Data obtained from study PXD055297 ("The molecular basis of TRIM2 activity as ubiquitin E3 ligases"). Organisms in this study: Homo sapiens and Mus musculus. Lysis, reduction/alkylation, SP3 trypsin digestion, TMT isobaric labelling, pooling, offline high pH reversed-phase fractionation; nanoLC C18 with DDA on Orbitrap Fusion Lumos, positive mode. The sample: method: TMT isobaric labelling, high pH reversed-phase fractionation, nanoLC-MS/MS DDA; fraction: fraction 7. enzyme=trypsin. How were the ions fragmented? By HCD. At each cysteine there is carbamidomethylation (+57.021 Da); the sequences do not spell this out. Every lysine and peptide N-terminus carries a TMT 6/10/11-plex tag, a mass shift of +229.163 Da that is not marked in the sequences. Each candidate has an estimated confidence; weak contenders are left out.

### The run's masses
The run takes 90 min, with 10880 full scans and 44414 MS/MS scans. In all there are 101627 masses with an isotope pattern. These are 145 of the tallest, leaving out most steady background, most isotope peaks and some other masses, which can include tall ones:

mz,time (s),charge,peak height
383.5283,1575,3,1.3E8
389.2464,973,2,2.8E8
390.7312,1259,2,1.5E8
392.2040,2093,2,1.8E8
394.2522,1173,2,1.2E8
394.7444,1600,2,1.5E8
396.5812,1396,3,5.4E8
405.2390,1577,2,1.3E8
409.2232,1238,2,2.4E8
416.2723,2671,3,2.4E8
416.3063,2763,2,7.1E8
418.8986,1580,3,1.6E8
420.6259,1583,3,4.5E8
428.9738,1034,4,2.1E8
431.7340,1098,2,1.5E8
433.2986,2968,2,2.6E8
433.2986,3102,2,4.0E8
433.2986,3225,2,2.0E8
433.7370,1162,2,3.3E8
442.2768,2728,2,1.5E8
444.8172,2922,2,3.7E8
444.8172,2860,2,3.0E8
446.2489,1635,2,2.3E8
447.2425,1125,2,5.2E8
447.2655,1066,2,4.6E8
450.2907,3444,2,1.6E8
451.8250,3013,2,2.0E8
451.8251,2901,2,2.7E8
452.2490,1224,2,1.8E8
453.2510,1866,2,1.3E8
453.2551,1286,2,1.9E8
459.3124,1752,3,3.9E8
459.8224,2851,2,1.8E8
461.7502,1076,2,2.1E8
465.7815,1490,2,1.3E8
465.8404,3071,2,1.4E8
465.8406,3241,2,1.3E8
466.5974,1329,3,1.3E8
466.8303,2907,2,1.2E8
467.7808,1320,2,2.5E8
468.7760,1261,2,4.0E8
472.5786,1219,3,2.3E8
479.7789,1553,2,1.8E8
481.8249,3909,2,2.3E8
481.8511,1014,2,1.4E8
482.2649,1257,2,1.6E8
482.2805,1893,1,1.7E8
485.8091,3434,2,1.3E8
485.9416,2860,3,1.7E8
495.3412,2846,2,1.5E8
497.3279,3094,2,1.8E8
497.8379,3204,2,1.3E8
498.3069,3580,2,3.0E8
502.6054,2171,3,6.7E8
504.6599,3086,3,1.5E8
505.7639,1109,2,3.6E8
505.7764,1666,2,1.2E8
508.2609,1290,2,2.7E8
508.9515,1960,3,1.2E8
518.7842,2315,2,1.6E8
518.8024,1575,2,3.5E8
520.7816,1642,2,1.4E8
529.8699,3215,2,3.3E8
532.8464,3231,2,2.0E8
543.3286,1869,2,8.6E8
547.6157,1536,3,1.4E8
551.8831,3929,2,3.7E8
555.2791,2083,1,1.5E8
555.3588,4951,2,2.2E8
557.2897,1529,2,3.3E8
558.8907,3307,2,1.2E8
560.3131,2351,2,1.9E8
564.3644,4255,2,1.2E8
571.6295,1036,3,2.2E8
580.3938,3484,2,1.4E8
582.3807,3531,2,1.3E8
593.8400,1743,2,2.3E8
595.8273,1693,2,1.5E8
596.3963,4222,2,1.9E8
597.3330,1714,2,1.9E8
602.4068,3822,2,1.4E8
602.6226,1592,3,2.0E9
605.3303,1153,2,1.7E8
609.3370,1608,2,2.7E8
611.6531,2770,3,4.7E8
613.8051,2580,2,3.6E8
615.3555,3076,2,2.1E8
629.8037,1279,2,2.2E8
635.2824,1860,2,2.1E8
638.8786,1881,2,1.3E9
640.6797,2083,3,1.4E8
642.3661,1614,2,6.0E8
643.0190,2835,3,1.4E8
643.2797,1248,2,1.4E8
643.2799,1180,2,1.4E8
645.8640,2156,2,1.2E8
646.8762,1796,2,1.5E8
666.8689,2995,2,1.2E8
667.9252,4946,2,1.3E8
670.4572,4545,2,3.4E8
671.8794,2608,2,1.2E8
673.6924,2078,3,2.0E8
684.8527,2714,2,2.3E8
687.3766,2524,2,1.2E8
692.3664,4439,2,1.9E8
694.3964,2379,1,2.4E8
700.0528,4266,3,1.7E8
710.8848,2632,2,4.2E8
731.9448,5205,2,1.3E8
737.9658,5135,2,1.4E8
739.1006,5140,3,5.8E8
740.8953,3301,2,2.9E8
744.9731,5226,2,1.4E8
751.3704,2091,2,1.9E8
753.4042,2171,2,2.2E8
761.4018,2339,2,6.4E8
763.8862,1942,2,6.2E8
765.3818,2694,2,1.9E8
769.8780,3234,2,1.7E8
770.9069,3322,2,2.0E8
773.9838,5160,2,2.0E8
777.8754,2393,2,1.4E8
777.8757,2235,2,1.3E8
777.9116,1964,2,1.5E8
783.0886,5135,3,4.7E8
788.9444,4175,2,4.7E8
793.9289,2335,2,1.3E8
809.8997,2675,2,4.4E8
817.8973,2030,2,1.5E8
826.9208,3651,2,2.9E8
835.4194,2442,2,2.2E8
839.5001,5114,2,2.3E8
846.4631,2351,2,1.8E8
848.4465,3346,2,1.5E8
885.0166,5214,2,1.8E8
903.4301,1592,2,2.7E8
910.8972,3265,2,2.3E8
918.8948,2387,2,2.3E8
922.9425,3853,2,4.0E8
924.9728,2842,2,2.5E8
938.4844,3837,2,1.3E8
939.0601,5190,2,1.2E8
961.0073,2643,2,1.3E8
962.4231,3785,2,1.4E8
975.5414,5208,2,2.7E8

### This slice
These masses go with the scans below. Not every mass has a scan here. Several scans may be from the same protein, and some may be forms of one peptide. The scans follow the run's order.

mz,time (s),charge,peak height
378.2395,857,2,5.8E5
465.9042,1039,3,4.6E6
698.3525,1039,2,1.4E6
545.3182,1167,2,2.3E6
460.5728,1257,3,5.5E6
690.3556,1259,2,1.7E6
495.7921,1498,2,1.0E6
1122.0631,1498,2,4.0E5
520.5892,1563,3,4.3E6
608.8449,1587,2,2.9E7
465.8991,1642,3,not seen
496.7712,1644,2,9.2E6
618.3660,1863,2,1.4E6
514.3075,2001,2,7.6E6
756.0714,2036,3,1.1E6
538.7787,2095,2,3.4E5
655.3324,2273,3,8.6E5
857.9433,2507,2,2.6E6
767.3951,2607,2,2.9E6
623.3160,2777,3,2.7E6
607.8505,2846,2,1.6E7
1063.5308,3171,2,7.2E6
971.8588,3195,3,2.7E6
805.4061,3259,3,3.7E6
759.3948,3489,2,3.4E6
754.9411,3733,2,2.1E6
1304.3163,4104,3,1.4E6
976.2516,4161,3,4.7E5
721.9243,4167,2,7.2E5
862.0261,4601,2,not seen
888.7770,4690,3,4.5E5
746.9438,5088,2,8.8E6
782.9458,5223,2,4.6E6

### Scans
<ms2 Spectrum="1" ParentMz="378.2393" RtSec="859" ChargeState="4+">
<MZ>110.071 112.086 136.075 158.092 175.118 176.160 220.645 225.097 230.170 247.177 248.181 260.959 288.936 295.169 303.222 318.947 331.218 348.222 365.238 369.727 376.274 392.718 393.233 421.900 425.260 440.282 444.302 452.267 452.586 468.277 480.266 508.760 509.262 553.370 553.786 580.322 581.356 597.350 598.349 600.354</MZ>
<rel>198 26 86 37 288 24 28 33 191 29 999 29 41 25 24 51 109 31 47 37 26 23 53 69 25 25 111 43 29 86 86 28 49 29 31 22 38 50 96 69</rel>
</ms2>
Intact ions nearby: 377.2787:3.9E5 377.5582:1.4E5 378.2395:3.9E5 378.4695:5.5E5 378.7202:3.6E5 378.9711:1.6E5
ID: unassigned

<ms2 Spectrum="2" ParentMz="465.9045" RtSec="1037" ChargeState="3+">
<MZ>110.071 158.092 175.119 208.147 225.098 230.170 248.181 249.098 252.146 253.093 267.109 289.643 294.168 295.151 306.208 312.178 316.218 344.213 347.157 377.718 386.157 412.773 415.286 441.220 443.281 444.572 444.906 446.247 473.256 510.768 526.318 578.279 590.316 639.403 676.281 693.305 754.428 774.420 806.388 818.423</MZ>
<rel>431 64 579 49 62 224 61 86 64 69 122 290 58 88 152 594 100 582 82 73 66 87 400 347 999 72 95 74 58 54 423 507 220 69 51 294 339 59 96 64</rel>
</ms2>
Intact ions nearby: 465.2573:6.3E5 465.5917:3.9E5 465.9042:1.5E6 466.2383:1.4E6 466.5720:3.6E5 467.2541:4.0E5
ID: NVM[Oxidation]IDHEHR
Conf.: almost certain, 99%
Ions assigned:
mz,ion
110.071,immonium H
158.092,y1-NH3
175.119,y1
225.098,internal DH-CO
230.170,tag ion
249.098,internal HE-H2O
253.093,internal DH
267.109,internal HE
289.643,y4++
294.168,y2-H2O
295.151,y2-NH3
312.178,y2
316.218,a1
344.213,b1
347.157,y5++
415.286,a2
441.220,y3
443.281,b2
444.572,p-CH4SO+++
444.906,p-CH4SO+++ 13C
526.318,b3-CH4SO
578.279,y4
590.316,b3
639.403,b4-CH4SO
676.281,y5-NH3
693.305,y5
754.428,b5-CH4SO
806.388,y6
818.423,b5

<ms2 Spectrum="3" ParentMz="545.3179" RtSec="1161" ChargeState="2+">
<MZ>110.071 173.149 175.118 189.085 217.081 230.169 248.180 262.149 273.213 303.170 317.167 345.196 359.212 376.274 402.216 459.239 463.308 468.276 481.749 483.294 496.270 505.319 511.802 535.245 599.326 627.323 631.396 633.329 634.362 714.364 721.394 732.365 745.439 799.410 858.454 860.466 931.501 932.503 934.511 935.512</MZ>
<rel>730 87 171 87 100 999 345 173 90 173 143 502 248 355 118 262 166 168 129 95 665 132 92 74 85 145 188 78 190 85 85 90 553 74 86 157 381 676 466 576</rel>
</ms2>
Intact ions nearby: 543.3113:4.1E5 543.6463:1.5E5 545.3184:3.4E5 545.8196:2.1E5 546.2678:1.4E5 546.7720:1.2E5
ID: DGGPASK
Conf.: highly likely, 95%
Ions assigned:
mz,ion
230.169,tag ion
345.196,b1
376.274,y1
402.216,b2
459.239,b3
463.308,y2
627.323,b5
631.396,y4
714.364,b6
745.439,y6

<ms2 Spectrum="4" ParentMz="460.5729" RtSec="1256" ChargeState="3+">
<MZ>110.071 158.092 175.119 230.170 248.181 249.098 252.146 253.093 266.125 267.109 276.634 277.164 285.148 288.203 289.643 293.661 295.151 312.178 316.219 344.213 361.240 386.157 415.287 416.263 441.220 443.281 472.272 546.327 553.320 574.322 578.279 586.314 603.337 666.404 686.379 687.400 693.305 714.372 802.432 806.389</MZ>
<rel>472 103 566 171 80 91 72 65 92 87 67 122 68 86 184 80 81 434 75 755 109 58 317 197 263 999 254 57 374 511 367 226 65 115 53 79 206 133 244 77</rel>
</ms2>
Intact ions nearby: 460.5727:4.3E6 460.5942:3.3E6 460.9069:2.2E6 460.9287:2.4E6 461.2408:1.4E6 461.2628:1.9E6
Compared with scan 2, this peptide measures about 15.99 Da lighter. Recurring here: that scan's b2, y1, y2, y3, y4, y4++, y5 and y6. Shifted by that mass: scan 2's b3 to 574.322, b5 to 802.432.
ID: NVMIDHEHR
Conf.: almost certain, 99%
Ions assigned:
mz,ion
110.071,immonium H
158.092,y1-NH3
175.119,y1
230.170,tag ion
249.098,internal HE-H2O
253.093,internal DH
267.109,internal HE
289.643,y4++
295.151,y2-NH3
312.178,y2
316.219,a1
344.213,b1
415.287,a2
441.220,y3
443.281,b2
546.327,a3
574.322,b3
578.279,y4
687.400,b4
693.305,y5
802.432,b5
806.389,y6

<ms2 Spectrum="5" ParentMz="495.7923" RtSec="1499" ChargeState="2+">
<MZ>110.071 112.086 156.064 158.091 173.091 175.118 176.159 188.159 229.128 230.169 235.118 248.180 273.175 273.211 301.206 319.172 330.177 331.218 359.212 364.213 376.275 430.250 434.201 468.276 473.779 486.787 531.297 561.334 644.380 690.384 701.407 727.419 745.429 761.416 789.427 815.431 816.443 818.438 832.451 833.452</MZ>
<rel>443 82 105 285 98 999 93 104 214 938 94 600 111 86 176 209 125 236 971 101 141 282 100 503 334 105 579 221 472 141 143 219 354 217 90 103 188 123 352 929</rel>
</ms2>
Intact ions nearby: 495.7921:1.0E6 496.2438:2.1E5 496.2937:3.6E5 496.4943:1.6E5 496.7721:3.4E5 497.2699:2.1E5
ID: AETLTAR
Conf.: almost certain, 99%
Ions assigned:
mz,ion
112.086,immonium R-NH3
158.091,y1-NH3
175.118,y1
229.128,y2-NH3
230.169,tag ion
273.211,a1
301.206,b1
330.177,y3-NH3
430.250,b2
486.787,p-H2O++
531.297,b3
561.334,y5
644.380,b4
690.384,y6
727.419,b5-H2O
745.429,b5

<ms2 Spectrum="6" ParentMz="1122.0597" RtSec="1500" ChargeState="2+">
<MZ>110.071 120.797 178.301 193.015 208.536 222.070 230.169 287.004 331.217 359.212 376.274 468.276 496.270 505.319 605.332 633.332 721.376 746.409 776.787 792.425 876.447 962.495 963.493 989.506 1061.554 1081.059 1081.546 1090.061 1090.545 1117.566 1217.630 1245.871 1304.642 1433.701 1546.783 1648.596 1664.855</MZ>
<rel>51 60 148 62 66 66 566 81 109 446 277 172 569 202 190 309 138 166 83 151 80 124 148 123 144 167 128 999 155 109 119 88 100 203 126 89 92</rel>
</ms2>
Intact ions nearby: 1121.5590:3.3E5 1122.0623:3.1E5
ID: EHHLSEVQNM[Oxidation]ASEEK picked at isotope +1
Conf.: more likely than not, 80%
Close rivals: EHHLSEVQN[Deamidated]M[Oxidation]ASEEK [less likely, 15%]
Ions assigned, assuming the first:
mz,ion
110.071,immonium H
230.169,tag ion
331.217,a1
359.212,b1
376.274,y1
468.276,a2
496.270,b2
505.319,y2
605.332,a3
633.332,b3
746.409,b4
792.425,y5
962.495,b6
963.493,b6 13C
989.506,y7-CH4SO
1061.554,b7
1117.566,y8-CH4SO

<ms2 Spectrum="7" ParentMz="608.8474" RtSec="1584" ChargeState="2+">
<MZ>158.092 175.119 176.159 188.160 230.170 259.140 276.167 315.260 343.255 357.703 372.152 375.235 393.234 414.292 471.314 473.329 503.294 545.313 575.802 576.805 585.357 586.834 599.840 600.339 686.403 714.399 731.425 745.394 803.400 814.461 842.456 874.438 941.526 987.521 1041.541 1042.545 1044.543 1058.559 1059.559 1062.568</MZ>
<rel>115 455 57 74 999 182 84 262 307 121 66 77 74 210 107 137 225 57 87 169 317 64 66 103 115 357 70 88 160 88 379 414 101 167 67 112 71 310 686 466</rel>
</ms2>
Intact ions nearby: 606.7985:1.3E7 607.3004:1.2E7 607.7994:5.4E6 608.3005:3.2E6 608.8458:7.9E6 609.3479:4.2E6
ID: LAGNEQVTR
Conf.: almost certain, 99%
Ions assigned:
mz,ion
158.092,y1-NH3
175.119,y1
230.170,tag ion
259.140,y2-NH3
276.167,y2
315.260,a1
343.255,b1
372.152,internal NEQ
375.235,y3
414.292,b2
471.314,b3
503.294,y4
585.357,b4
599.840,p-H2O++
600.339,p-NH3++
686.403,a5
714.399,b5
803.400,y7
814.461,a6
842.456,b6
874.438,y8
941.526,b7

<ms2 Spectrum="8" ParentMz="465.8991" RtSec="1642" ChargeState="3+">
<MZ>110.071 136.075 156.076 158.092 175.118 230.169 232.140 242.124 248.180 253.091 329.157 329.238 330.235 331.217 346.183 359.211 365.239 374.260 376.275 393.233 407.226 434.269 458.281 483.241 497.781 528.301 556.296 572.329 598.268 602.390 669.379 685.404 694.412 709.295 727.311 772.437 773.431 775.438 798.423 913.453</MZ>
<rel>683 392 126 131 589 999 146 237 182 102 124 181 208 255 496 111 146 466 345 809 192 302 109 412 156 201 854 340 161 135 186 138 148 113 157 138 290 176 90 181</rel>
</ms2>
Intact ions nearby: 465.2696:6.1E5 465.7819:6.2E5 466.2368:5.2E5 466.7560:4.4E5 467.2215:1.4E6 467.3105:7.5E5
ID: YYIEDHNGR
Conf.: almost certain, 99%
Ions assigned:
mz,ion
110.071,immonium H
136.075,immonium Y
158.092,y1-NH3
175.118,y1
230.169,tag ion
232.140,y2
242.124,y4++
253.091,internal DH
329.157,y3-NH3
346.183,y3
365.239,a1
393.233,b1
483.241,y4
528.301,a2
556.296,b2
598.268,y5
669.379,b3
709.295,y6-H2O
727.311,y6
798.423,b4
913.453,b5

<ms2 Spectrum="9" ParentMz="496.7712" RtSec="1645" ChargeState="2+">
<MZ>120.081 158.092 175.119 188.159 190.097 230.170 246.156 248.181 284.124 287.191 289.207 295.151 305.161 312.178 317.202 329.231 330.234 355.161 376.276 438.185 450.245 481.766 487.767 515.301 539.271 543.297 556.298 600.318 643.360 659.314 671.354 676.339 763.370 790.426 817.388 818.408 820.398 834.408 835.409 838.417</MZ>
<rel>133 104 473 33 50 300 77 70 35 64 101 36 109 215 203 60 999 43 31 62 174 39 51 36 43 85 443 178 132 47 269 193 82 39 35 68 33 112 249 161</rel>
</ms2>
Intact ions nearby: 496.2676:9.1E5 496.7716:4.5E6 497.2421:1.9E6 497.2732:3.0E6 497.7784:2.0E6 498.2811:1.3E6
ID: SPEGAFR
Conf.: highly likely, 95%
Ions assigned:
mz,ion
120.081,immonium F
158.092,y1-NH3
175.119,y1
230.170,tag ion
284.124,internal PEG
289.207,a1
305.161,y2-NH3
317.202,b1
355.161,internal PEGA
450.245,y4
487.767,p-H2O++
515.301,a3
543.297,b3
600.318,b4
643.360,a5
659.314,y6-NH3
671.354,b5
676.339,y6

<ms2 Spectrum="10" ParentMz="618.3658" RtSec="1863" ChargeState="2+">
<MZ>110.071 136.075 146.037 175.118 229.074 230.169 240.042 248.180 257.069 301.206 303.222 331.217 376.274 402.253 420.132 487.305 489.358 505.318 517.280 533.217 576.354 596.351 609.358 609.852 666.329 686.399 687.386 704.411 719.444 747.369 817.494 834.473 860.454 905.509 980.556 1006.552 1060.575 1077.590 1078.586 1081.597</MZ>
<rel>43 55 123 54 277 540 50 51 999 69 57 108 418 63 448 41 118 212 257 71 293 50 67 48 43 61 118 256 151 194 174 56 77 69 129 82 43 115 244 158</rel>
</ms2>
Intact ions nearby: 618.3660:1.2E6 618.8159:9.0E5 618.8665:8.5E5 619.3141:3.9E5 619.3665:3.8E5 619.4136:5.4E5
ID: TADTEIK
Conf.: highly likely, 95%
Ions assigned:
mz,ion
230.169,tag ion
303.222,a1
331.217,b1
376.274,y1
402.253,b2
489.358,y2
517.280,b3
609.358,p-H2O++
609.852,p-NH3++
719.444,y4
747.369,b5
834.473,y5
860.454,b6
905.509,y6

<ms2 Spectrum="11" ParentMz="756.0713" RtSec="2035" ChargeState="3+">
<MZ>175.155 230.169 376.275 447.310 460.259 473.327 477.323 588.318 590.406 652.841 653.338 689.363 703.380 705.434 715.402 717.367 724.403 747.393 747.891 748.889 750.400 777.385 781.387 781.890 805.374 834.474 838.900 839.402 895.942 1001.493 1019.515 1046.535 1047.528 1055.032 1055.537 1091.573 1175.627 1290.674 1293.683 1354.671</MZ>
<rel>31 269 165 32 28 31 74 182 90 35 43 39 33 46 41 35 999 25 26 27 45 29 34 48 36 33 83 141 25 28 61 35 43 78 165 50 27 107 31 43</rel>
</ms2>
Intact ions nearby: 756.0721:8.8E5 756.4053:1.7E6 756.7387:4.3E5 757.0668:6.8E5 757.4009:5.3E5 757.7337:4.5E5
ID: SQKEEDEQEDLTK
Conf.: almost certain, 99%
Ions assigned:
mz,ion
230.169,tag ion
376.275,y1
477.323,y2
588.318,b6++
590.406,y3
652.841,b7++
653.338,b7++ 13C
705.434,y4
750.400,p-NH3+++
781.387,b9++
781.890,b9++ 13C
834.474,y5
838.900,b10++
839.402,b10++ 13C
1091.573,y7
1175.627,b6

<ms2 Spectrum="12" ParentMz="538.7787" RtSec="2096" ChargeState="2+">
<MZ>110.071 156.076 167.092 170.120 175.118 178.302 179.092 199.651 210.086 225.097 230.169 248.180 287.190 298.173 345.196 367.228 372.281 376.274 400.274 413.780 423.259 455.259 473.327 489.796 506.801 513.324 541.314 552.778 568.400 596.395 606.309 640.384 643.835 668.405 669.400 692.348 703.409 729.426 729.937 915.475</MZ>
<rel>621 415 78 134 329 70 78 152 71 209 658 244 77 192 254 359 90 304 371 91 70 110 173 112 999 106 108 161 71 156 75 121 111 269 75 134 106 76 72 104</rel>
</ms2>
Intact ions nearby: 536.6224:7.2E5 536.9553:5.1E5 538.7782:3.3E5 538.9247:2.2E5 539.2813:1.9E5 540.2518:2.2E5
ID: not identified

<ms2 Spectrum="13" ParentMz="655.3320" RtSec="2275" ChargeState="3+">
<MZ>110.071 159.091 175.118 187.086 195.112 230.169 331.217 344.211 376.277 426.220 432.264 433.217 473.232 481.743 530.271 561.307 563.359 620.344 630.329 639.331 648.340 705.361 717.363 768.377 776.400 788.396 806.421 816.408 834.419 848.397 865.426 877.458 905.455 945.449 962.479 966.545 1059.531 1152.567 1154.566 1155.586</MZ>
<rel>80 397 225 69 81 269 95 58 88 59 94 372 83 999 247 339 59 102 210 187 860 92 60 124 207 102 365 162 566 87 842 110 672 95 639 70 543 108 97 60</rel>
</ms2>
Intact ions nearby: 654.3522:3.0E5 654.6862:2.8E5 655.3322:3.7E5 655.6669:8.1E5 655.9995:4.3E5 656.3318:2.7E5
ID: TTESWAPPPENVNHR
Conf.: almost certain, 99%
Ions assigned:
mz,ion
110.071,immonium H
159.091,immonium W
175.118,y1
195.112,internal PP
230.169,tag ion
331.217,b1
426.220,y3
432.264,b2
433.217,y7++
473.232,y8-NH3++
481.743,y8++
530.271,y9++
561.307,b3
620.344,a4
630.329,b4-H2O
639.331,y5
648.340,b4
768.377,y6
806.421,a5
816.408,b5-H2O
834.419,b5
848.397,y7-NH3
865.426,y7
877.458,a6
905.455,b6
945.449,y8-NH3
962.479,y8
1059.531,y9

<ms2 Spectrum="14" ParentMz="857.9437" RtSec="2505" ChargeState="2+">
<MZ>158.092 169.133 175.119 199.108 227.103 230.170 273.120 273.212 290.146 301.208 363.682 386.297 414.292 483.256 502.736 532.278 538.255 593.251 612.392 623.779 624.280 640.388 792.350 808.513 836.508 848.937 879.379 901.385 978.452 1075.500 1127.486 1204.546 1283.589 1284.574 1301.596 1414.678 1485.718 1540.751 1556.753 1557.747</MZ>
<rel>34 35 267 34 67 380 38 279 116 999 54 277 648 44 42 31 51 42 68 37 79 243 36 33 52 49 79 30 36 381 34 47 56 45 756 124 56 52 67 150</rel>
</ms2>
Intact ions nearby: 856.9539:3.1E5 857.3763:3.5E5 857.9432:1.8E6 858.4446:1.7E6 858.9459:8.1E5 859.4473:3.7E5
ID: ALPEPVSAQSSEDR
Conf.: almost certain, 99%
Ions assigned:
mz,ion
158.092,y1-NH3
175.119,y1
199.108,internal PE-CO
227.103,internal PE
230.170,tag ion
273.120,y2-NH3
273.212,a1
290.146,y2
301.208,b1
386.297,a2
414.292,b2
483.256,internal PVSAQ
538.255,y10++
593.251,y5
612.392,a4
640.388,b4
792.350,y7
808.513,a6
836.508,b6
848.937,p-H2O++
879.379,y8
978.452,y9
1075.500,y10
1204.546,y11
1283.589,y12-H2O
1284.574,y12-NH3
1301.596,y12
1414.678,y13

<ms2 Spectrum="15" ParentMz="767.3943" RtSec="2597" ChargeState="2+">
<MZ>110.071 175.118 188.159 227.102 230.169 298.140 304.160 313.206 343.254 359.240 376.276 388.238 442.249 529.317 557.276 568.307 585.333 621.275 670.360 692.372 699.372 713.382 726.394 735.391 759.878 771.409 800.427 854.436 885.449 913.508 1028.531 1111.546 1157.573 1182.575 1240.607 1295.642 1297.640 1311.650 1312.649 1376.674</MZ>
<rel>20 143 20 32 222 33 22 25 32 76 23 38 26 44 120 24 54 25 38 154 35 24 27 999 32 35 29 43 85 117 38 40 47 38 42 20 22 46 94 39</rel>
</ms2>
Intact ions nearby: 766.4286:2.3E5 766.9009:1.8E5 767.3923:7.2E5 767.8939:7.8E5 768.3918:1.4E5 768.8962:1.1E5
ID: M[Oxidation]EDLTNPEAIR
Conf.: almost certain, 99%
Ions assigned:
mz,ion
175.118,y1
230.169,tag ion
359.240,y3
442.249,b2-CH4SO
557.276,b3-CH4SO
568.307,y5-NH3
585.333,y5
621.275,b3
670.360,b4-CH4SO
699.372,y6
735.391,p-CH4SO++
771.409,b5-CH4SO
800.427,y7
885.449,b6-CH4SO
913.508,y8
1028.531,y9
1111.546,b8-CH4SO
1157.573,y10
1182.575,b9-CH4SO

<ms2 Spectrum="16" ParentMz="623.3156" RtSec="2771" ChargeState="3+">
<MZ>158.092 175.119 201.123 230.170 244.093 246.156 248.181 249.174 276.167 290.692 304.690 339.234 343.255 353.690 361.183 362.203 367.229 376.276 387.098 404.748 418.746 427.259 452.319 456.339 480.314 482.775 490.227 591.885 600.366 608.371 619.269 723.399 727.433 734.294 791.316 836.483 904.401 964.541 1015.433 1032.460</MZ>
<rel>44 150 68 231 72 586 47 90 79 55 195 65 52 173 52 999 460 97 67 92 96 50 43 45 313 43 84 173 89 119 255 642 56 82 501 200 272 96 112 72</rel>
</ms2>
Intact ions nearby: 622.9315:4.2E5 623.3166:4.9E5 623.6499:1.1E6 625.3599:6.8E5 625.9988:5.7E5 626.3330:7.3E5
ID: HLQDLQLGDEEDAR
Conf.: almost certain, 99%
Ions assigned:
mz,ion
158.092,y1-NH3
175.119,y1
230.170,tag ion
244.093,internal QD
246.156,y2
304.690,b3++
339.234,a1
353.690,b4-NH3++
361.183,y3
362.203,b4++
367.229,b1
418.746,b5++
452.319,a2
480.314,b2
482.775,b6++
490.227,y4
608.371,b3
619.269,y5
723.399,b4
734.294,y6
791.316,y7
836.483,b5
904.401,y8
964.541,b6
1015.433,y9-NH3
1032.460,y9

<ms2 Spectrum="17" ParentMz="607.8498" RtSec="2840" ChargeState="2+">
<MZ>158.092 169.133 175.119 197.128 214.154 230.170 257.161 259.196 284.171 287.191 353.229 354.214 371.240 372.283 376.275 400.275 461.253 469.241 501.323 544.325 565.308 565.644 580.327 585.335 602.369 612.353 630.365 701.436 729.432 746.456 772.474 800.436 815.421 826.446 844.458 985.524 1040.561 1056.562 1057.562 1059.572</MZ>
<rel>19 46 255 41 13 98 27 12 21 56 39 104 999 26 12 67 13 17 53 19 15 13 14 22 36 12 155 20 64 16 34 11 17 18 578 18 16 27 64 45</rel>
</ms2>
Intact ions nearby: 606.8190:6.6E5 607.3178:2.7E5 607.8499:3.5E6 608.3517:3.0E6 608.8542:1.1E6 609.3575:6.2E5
ID: GLTEVDPVR
Conf.: almost certain, 99%
Ions assigned:
mz,ion
158.092,y1-NH3
169.133,internal PV-CO
175.119,y1
197.128,internal PV
230.170,tag ion
257.161,y2-NH3
259.196,a1
287.191,b1
353.229,y3-H2O
354.214,y3-NH3
371.240,y3
372.283,a2
400.275,b2
469.241,y4-NH3
501.323,b3
585.335,y5
602.369,a4
612.353,b4-H2O
630.365,b4
701.436,a5
729.432,b5
815.421,y7
826.446,b6-H2O
844.458,b6

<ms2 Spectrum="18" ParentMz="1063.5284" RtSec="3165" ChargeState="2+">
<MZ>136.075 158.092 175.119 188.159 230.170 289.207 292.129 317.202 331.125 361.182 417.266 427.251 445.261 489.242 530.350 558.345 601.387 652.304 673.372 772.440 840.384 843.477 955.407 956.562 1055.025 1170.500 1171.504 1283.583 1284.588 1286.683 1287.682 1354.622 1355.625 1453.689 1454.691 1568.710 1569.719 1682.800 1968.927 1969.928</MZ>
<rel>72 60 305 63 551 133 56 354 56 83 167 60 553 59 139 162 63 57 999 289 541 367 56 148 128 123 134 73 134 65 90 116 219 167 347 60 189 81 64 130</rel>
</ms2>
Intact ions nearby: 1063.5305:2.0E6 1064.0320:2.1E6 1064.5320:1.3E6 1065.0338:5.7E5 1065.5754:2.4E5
ID: SQIDVALSQDSTYQGER
Conf.: almost certain, 99%
Ions assigned:
mz,ion
136.075,immonium Y
158.092,y1-NH3
175.119,y1
230.170,tag ion
289.207,a1
292.129,internal YQ
317.202,b1
331.125,internal SQD
361.182,y3
417.266,a2
427.251,b2-H2O
445.261,b2
489.242,y4
530.350,a3
558.345,b3
652.304,y5
673.372,b4
772.440,b5
840.384,y7
843.477,b6
955.407,y8
956.562,b7
1055.025,p-NH3++
1170.500,y10
1171.504,y10 13C
1283.583,y11
1286.683,b10
1287.682,b10 13C
1354.622,y12
1453.689,y13
1568.710,y14

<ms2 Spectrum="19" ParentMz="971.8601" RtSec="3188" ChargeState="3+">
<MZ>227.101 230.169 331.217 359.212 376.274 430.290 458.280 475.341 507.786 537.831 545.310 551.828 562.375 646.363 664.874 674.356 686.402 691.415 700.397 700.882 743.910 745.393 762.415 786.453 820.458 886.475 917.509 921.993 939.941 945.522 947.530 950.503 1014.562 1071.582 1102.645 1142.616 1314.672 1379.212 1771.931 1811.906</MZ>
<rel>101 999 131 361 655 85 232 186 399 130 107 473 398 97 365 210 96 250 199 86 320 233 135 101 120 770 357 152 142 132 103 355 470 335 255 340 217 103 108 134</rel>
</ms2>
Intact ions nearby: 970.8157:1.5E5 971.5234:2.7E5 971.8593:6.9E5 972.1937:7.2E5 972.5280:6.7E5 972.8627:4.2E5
ID: EVSEAKPEASLGDAGPPEESVK
Conf.: almost certain, 99%
Ions assigned:
mz,ion
227.101,internal PE
230.169,tag ion
331.217,a1
359.212,b1
376.274,y1
430.290,a2
458.280,b2
475.341,y2
507.786,y7++
545.310,b3
551.828,b6++
562.375,y3
646.363,a4
664.874,b8++
674.356,b4
691.415,y4
700.397,b9++
743.910,b10++
745.393,b5
820.458,y5
886.475,b13++
917.509,y6
921.993,b14++
950.503,b15++
1014.562,y7
1071.582,y8
1102.645,b6
1142.616,y9
1314.672,y11
1771.931,b13
1811.906,y16

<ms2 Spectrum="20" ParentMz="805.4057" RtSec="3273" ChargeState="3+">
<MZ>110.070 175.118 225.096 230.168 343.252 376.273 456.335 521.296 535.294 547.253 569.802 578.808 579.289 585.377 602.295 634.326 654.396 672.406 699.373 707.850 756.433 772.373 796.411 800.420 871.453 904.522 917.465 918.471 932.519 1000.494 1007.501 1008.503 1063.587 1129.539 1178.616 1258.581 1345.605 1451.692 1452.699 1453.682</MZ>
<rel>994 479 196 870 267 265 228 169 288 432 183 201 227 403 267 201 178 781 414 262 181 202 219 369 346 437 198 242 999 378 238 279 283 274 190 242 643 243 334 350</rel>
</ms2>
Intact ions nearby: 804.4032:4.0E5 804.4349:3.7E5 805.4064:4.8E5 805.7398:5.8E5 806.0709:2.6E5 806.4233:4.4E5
ID: LLESPYHSEEEATGPEAVAR
Conf.: almost certain, 99%
Ions assigned:
mz,ion
110.070,immonium H
175.118,y1
225.096,internal HS
230.168,tag ion
343.252,b1
456.335,b2
535.294,b7++
569.802,b8-H2O++
578.808,b8++
585.377,b3
634.326,b9-H2O++
654.396,b4-H2O
672.406,b4
699.373,y7
707.850,b10++
772.373,b11++
800.420,y8
871.453,y9
904.522,a6
932.519,b6
1000.494,y10
1129.539,y11
1258.581,y12
1345.605,y13

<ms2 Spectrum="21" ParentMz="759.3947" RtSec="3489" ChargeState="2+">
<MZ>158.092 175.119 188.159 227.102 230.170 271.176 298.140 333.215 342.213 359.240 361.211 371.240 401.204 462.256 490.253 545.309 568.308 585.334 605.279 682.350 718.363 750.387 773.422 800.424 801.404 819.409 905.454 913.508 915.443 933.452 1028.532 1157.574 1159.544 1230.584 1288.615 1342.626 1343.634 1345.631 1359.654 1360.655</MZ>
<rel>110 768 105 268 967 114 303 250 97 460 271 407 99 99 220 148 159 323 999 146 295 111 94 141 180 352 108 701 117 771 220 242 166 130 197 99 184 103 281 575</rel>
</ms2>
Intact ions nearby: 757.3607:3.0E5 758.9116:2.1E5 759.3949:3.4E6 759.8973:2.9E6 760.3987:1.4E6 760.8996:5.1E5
Against scan 15, this peptide measures about 16.00 Da lighter. Shared peaks include that scan's y1, y3, y5, y7, y8, y9 and y10. Moved by the same mass: that scan's b3 to 605.279.
ID: MEDLTNPEAIR
Conf.: almost certain, 99%
Ions assigned:
mz,ion
158.092,y1-NH3
175.119,y1
227.102,internal PE
230.170,tag ion
271.176,y2-NH3
298.140,internal PEA
333.215,a1
342.213,y3-NH3
359.240,y3
361.211,b1
462.256,a2
490.253,b2
568.308,y5-NH3
585.334,y5
605.279,b3
682.350,y6-NH3
718.363,b4
750.387,p-H2O++
800.424,y7
801.404,b5-H2O
819.409,b5
905.454,a6
913.508,y8
915.443,b6-H2O
933.452,b6
1028.532,y9
1157.574,y10
1159.544,b8
1230.584,b9

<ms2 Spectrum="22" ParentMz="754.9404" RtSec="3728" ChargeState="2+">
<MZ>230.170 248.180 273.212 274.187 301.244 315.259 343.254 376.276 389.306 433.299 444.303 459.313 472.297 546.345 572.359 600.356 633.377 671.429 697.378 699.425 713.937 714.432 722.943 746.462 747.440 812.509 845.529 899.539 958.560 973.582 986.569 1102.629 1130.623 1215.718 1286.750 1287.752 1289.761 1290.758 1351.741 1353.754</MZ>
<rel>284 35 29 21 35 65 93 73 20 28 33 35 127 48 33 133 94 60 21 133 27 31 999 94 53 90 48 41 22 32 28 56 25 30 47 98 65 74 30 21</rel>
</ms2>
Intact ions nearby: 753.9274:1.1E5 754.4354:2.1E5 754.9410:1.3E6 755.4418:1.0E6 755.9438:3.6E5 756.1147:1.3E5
ID: LEQVLSSM[Oxidation]K
Conf.: almost certain, 99%
Ions assigned:
mz,ion
230.170,tag ion
315.259,a1
343.254,b1
376.276,y1
444.303,a2
459.313,y2-CH4SO
472.297,b2
546.345,y3-CH4SO
572.359,a3
600.356,b3
633.377,y4-CH4SO
671.429,a4
697.378,y4
699.425,b4
722.943,p-CH4SO++
746.462,y5-CH4SO
812.509,b5
845.529,y6-CH4SO
899.539,b6
973.582,y7-CH4SO
986.569,b7
1102.629,y8-CH4SO

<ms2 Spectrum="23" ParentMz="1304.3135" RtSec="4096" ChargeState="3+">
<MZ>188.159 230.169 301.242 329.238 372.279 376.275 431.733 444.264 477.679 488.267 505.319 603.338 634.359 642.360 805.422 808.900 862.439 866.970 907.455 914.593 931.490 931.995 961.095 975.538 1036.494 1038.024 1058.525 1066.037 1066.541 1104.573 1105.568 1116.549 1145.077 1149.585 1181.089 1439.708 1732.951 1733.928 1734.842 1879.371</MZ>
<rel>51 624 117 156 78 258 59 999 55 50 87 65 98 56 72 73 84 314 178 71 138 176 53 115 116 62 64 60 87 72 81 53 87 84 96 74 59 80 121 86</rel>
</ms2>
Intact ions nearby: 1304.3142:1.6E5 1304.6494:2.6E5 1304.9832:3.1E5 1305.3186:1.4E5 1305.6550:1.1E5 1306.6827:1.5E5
ID: VDPTYGLESSCIAGTGPDEPEKLEGSEEEK
Conf.: almost certain, 99%
Ions assigned:
mz,ion
230.169,tag ion
301.242,a1
329.238,b1
376.275,y1
444.264,b2
505.319,y2
634.359,y3
642.360,b4
805.422,b5
862.439,b6
866.970,y11++
907.455,y6
931.490,y12++
931.995,y12++ 13C
975.538,b7
1036.494,y7
1066.037,y15++
1066.541,y15++ 13C
1104.573,b8
1105.568,b8 13C
1116.549,y16++
1145.077,y17++
1149.585,y8
1732.951,y11

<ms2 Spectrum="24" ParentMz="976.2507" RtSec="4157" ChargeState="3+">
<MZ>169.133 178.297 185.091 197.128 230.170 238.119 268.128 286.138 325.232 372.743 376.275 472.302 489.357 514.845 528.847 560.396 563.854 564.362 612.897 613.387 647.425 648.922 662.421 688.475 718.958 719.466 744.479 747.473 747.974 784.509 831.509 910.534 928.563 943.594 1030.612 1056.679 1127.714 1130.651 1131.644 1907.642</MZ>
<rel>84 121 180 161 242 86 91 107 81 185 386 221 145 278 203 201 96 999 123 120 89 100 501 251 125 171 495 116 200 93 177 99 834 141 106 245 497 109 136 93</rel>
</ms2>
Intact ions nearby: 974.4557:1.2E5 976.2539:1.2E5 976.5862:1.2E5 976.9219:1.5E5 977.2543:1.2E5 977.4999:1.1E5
ID: TKPASLAPVLGTTTTTPSPSAIK
Conf.: almost certain, 99%
Ions assigned:
mz,ion
169.133,internal PV-CO
185.091,internal PS
197.128,internal PV
230.170,tag ion
268.128,internal TPS-H2O
286.138,internal TPS
372.743,y5++
376.275,y1
472.302,b5++
489.357,y2
528.847,b6++
560.396,y3
564.362,b7++
613.387,internal KPAS
647.425,y4
662.421,b9++
688.475,b2
718.958,b10++
719.466,b10++ 13C
744.479,y5
747.473,b11++
747.974,b11++ 13C
831.509,y6
928.563,y7
943.594,b5
1056.679,b6
1127.714,b7
1130.651,y9
1131.644,b19-H2O++

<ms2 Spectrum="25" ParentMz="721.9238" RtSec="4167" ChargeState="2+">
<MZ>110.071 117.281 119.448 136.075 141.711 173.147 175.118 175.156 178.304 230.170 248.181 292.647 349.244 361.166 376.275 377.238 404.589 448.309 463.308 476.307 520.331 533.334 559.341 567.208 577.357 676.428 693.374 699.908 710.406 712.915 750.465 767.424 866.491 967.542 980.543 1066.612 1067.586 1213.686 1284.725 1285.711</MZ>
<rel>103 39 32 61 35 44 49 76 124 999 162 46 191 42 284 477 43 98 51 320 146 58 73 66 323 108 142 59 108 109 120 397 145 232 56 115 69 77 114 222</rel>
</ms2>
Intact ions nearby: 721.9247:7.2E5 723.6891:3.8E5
ID: FVTVGW[Trp->Kynurenin]GSK
Conf.: highly likely, 90%
Ions assigned:
mz,ion
230.170,tag ion
349.244,a1
376.275,y1
377.238,b1
448.309,a2
463.308,y2
476.307,b2
520.331,y3
559.341,b3-H2O
577.357,b3
676.428,b4
693.374,y4-NH3
710.406,y4
712.915,p-H2O++
767.424,y5
866.491,y6
967.542,y7
980.543,b7
1066.612,y8
1067.586,b8

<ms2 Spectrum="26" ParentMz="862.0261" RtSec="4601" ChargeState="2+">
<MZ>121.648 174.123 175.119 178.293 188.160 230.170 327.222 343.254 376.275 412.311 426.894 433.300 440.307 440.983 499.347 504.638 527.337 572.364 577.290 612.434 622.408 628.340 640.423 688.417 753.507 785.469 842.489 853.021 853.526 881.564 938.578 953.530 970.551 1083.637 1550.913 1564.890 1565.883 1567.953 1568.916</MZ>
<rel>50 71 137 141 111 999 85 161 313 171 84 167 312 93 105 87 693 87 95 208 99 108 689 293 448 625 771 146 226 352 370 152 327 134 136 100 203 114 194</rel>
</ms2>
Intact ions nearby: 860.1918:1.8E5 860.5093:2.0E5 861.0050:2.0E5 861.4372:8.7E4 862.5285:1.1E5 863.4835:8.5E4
ID: PLSLIQGPPGTGK
Conf.: almost certain, 99%
Ions assigned:
mz,ion
230.170,tag ion
327.222,b1
376.275,y1
412.311,a2
433.300,y2
440.307,b2
499.347,a3
527.337,b3
622.408,b4-H2O
640.423,b4
688.417,y5
753.507,b5
785.469,y6
842.489,y7
853.021,p-H2O++
853.526,p-H2O++ 13C
881.564,b6
938.578,b7
953.530,y8-NH3
970.551,y8
1083.637,y9

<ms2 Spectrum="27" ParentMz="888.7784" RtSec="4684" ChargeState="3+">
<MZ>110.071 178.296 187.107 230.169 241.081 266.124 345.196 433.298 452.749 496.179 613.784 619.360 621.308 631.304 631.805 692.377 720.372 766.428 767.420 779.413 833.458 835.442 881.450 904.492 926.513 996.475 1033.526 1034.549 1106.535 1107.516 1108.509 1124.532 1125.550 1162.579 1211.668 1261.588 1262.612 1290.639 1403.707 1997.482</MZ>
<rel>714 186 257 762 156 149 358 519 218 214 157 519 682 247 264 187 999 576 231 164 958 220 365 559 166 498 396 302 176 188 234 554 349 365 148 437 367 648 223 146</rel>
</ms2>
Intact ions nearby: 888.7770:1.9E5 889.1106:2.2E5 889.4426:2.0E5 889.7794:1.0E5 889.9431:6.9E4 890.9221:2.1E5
ID: DFEVIAEEQIHQDDFGEGK
Conf.: almost certain, 99%
Ions assigned:
mz,ion
110.071,immonium H
230.169,tag ion
266.124,internal HQ
345.196,b1
433.298,y2
496.179,internal HQDD
619.360,y4
621.308,b3
631.304,y9++
631.805,y9++ 13C
692.377,a4
720.372,b4
766.428,y5
833.458,b5
881.450,y6
904.492,b6
996.475,y7
1033.526,b7
1106.535,y8-H2O
1107.516,y8-NH3
1124.532,y8
1162.579,b8
1261.588,y9
1290.639,b9
1403.707,b10

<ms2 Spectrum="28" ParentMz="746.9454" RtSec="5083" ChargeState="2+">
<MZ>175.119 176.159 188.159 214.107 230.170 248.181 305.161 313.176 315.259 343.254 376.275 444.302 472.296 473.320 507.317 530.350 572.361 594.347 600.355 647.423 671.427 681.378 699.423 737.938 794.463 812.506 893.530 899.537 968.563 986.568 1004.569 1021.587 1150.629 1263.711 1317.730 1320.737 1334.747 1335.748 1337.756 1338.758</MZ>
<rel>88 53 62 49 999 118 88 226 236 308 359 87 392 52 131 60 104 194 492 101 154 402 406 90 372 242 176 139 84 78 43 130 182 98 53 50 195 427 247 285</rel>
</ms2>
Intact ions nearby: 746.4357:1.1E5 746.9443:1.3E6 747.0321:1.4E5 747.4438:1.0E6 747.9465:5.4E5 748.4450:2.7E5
Relative to scan 22, this peptide measures about 15.99 Da lighter. Recurring here: scan 22's b1, b2, b3, b4, b5, b6, b7 and y1. Moved by the same mass: that scan's y4 to 681.378.
ID: LEQVLSSMK
Conf.: almost certain, 99%
Ions assigned:
mz,ion
230.170,tag ion
315.259,a1
343.254,b1
376.275,y1
444.302,a2
472.296,b2
507.317,y2
572.361,a3
594.347,y3
600.355,b3
671.427,a4
681.378,y4
699.423,b4
737.938,p-H2O++
794.463,y5
812.506,b5
893.530,y6
899.537,b6
968.563,b7-H2O
986.568,b7
1004.569,y7-NH3
1021.587,y7
1150.629,y8

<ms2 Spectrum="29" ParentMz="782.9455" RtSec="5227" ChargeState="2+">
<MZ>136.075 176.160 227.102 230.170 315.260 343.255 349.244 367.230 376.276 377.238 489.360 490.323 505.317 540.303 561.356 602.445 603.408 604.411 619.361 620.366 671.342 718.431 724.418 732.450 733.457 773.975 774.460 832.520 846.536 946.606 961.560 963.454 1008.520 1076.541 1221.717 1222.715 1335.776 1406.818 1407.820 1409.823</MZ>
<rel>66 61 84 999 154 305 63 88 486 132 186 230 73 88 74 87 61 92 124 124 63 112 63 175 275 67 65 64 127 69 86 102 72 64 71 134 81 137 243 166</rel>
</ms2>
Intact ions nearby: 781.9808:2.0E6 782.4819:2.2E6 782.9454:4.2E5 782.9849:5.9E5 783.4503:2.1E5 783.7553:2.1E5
ID: FYMYELLK
Conf.: more likely than not, 80%
Close rivals: FYMYEILK [less likely, 15%]
Ions assigned, assuming the first:
mz,ion
136.075,immonium Y
230.170,tag ion
349.244,a1
376.276,y1
377.238,b1
489.360,y2
540.303,b2
602.445,y3
671.342,b3
963.454,b5
1076.541,b6

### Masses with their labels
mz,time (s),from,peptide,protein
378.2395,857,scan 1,no label,-
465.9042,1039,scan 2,NVM[Oxidation]IDHEHR,Csnk2a1 (or a close relative)
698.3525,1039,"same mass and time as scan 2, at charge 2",NVM[Oxidation]IDHEHR,Csnk2a1 (or a close relative)
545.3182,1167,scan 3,DGGPASK,Smarcc1
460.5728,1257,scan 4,NVMIDHEHR,Csnk2a1 (or a close relative)
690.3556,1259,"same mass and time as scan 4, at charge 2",NVMIDHEHR,Csnk2a1 (or a close relative)
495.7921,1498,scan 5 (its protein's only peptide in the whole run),AETLTAR,Suv39h2 (rests on one peptide)
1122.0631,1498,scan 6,EHHLSEVQNM[Oxidation]ASEEK picked at isotope +1 (uncertain),Idh3b
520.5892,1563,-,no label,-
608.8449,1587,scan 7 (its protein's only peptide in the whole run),LAGNEQVTR,Rrp1 (rests on one peptide)
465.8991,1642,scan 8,YYIEDHNGR,Bms1
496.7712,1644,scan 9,SPEGAFR,Bms1
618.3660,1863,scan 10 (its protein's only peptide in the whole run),TADTEIK,Prdm2 (rests on one peptide)
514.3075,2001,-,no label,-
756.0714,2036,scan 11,SQKEEDEQEDLTK,Smarcc1
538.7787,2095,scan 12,no label,-
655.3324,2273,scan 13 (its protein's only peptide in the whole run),TTESWAPPPENVNHR,Drosha (rests on one peptide)
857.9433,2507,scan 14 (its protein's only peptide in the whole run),ALPEPVSAQSSEDR,Ciz1 (rests on one peptide)
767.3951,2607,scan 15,M[Oxidation]EDLTNPEAIR,Bms1
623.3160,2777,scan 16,HLQDLQLGDEEDAR,Bms1
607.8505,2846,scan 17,GLTEVDPVR,Elp1
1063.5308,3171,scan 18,SQIDVALSQDSTYQGER,Upf1
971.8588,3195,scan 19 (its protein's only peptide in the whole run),EVSEAKPEASLGDAGPPEESVK,Gspt2 (rests on one peptide)
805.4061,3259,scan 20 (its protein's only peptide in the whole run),LLESPYHSEEEATGPEAVAR,Selenoo (rests on one peptide)
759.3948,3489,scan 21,MEDLTNPEAIR,Bms1
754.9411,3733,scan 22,LEQVLSSM[Oxidation]K,Idh3b
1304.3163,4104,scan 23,VDPTYGLESSCIAGTGPDEPEKLEGSEEEK,Smarcc1
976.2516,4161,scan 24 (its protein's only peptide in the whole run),TKPASLAPVLGTTTTTPSPSAIK,Prcc (rests on one peptide)
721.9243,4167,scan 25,FVTVGW[Trp->Kynurenin]GSK,Elp1
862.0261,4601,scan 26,PLSLIQGPPGTGK,Upf1
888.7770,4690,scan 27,DFEVIAEEQIHQDDFGEGK,Elp1
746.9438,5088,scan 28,LEQVLSSMK,Idh3b
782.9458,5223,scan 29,FYMYELLK (I or L uncertain),Csnk2a1 (or a close relative)

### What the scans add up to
- Scans 2, 4 and 29: 2 peptides of Casein kinase II subunit alpha (Csnk2a1, Q60737). These scans cover residues 135-142 and 161-169 of its 391 residues. Each could also come from a close relative.
- Scans 3, 11 and 23: 3 peptides of SWI/SNF complex subunit SMARCC1 (Smarcc1, P97496). These scans cover residues 34-40, 356-368 and 750-779 of its 1104 residues.
- Scans 6, 22 and 28: 2 peptides of Isocitrate dehydrogenase [NAD] subunit, mitochondrial (Idh3b, Q91VA7). These scans cover residues 81-104 of its 384 residues.
- Scans 8, 9, 15, 16 and 21: 4 peptides of MKIAA0187 protein (Bms1, Q6ZQH0). These scans cover residues 28-41, 264-274, 964-972 and 1084-1090 of its 1287 residues.
- Scans 17, 25 and 27: 3 peptides of Elongator complex protein 1 (Elp1, Q7TT37). These scans cover residues 40-48 and 139-166 of its 1333 residues.
- Scans 18 and 26: 2 peptides of Regulator of nonsense transcripts 1 (Upf1, Q9EPU0). These scans cover residues 492-504 and 1095-1111 of its 1124 residues.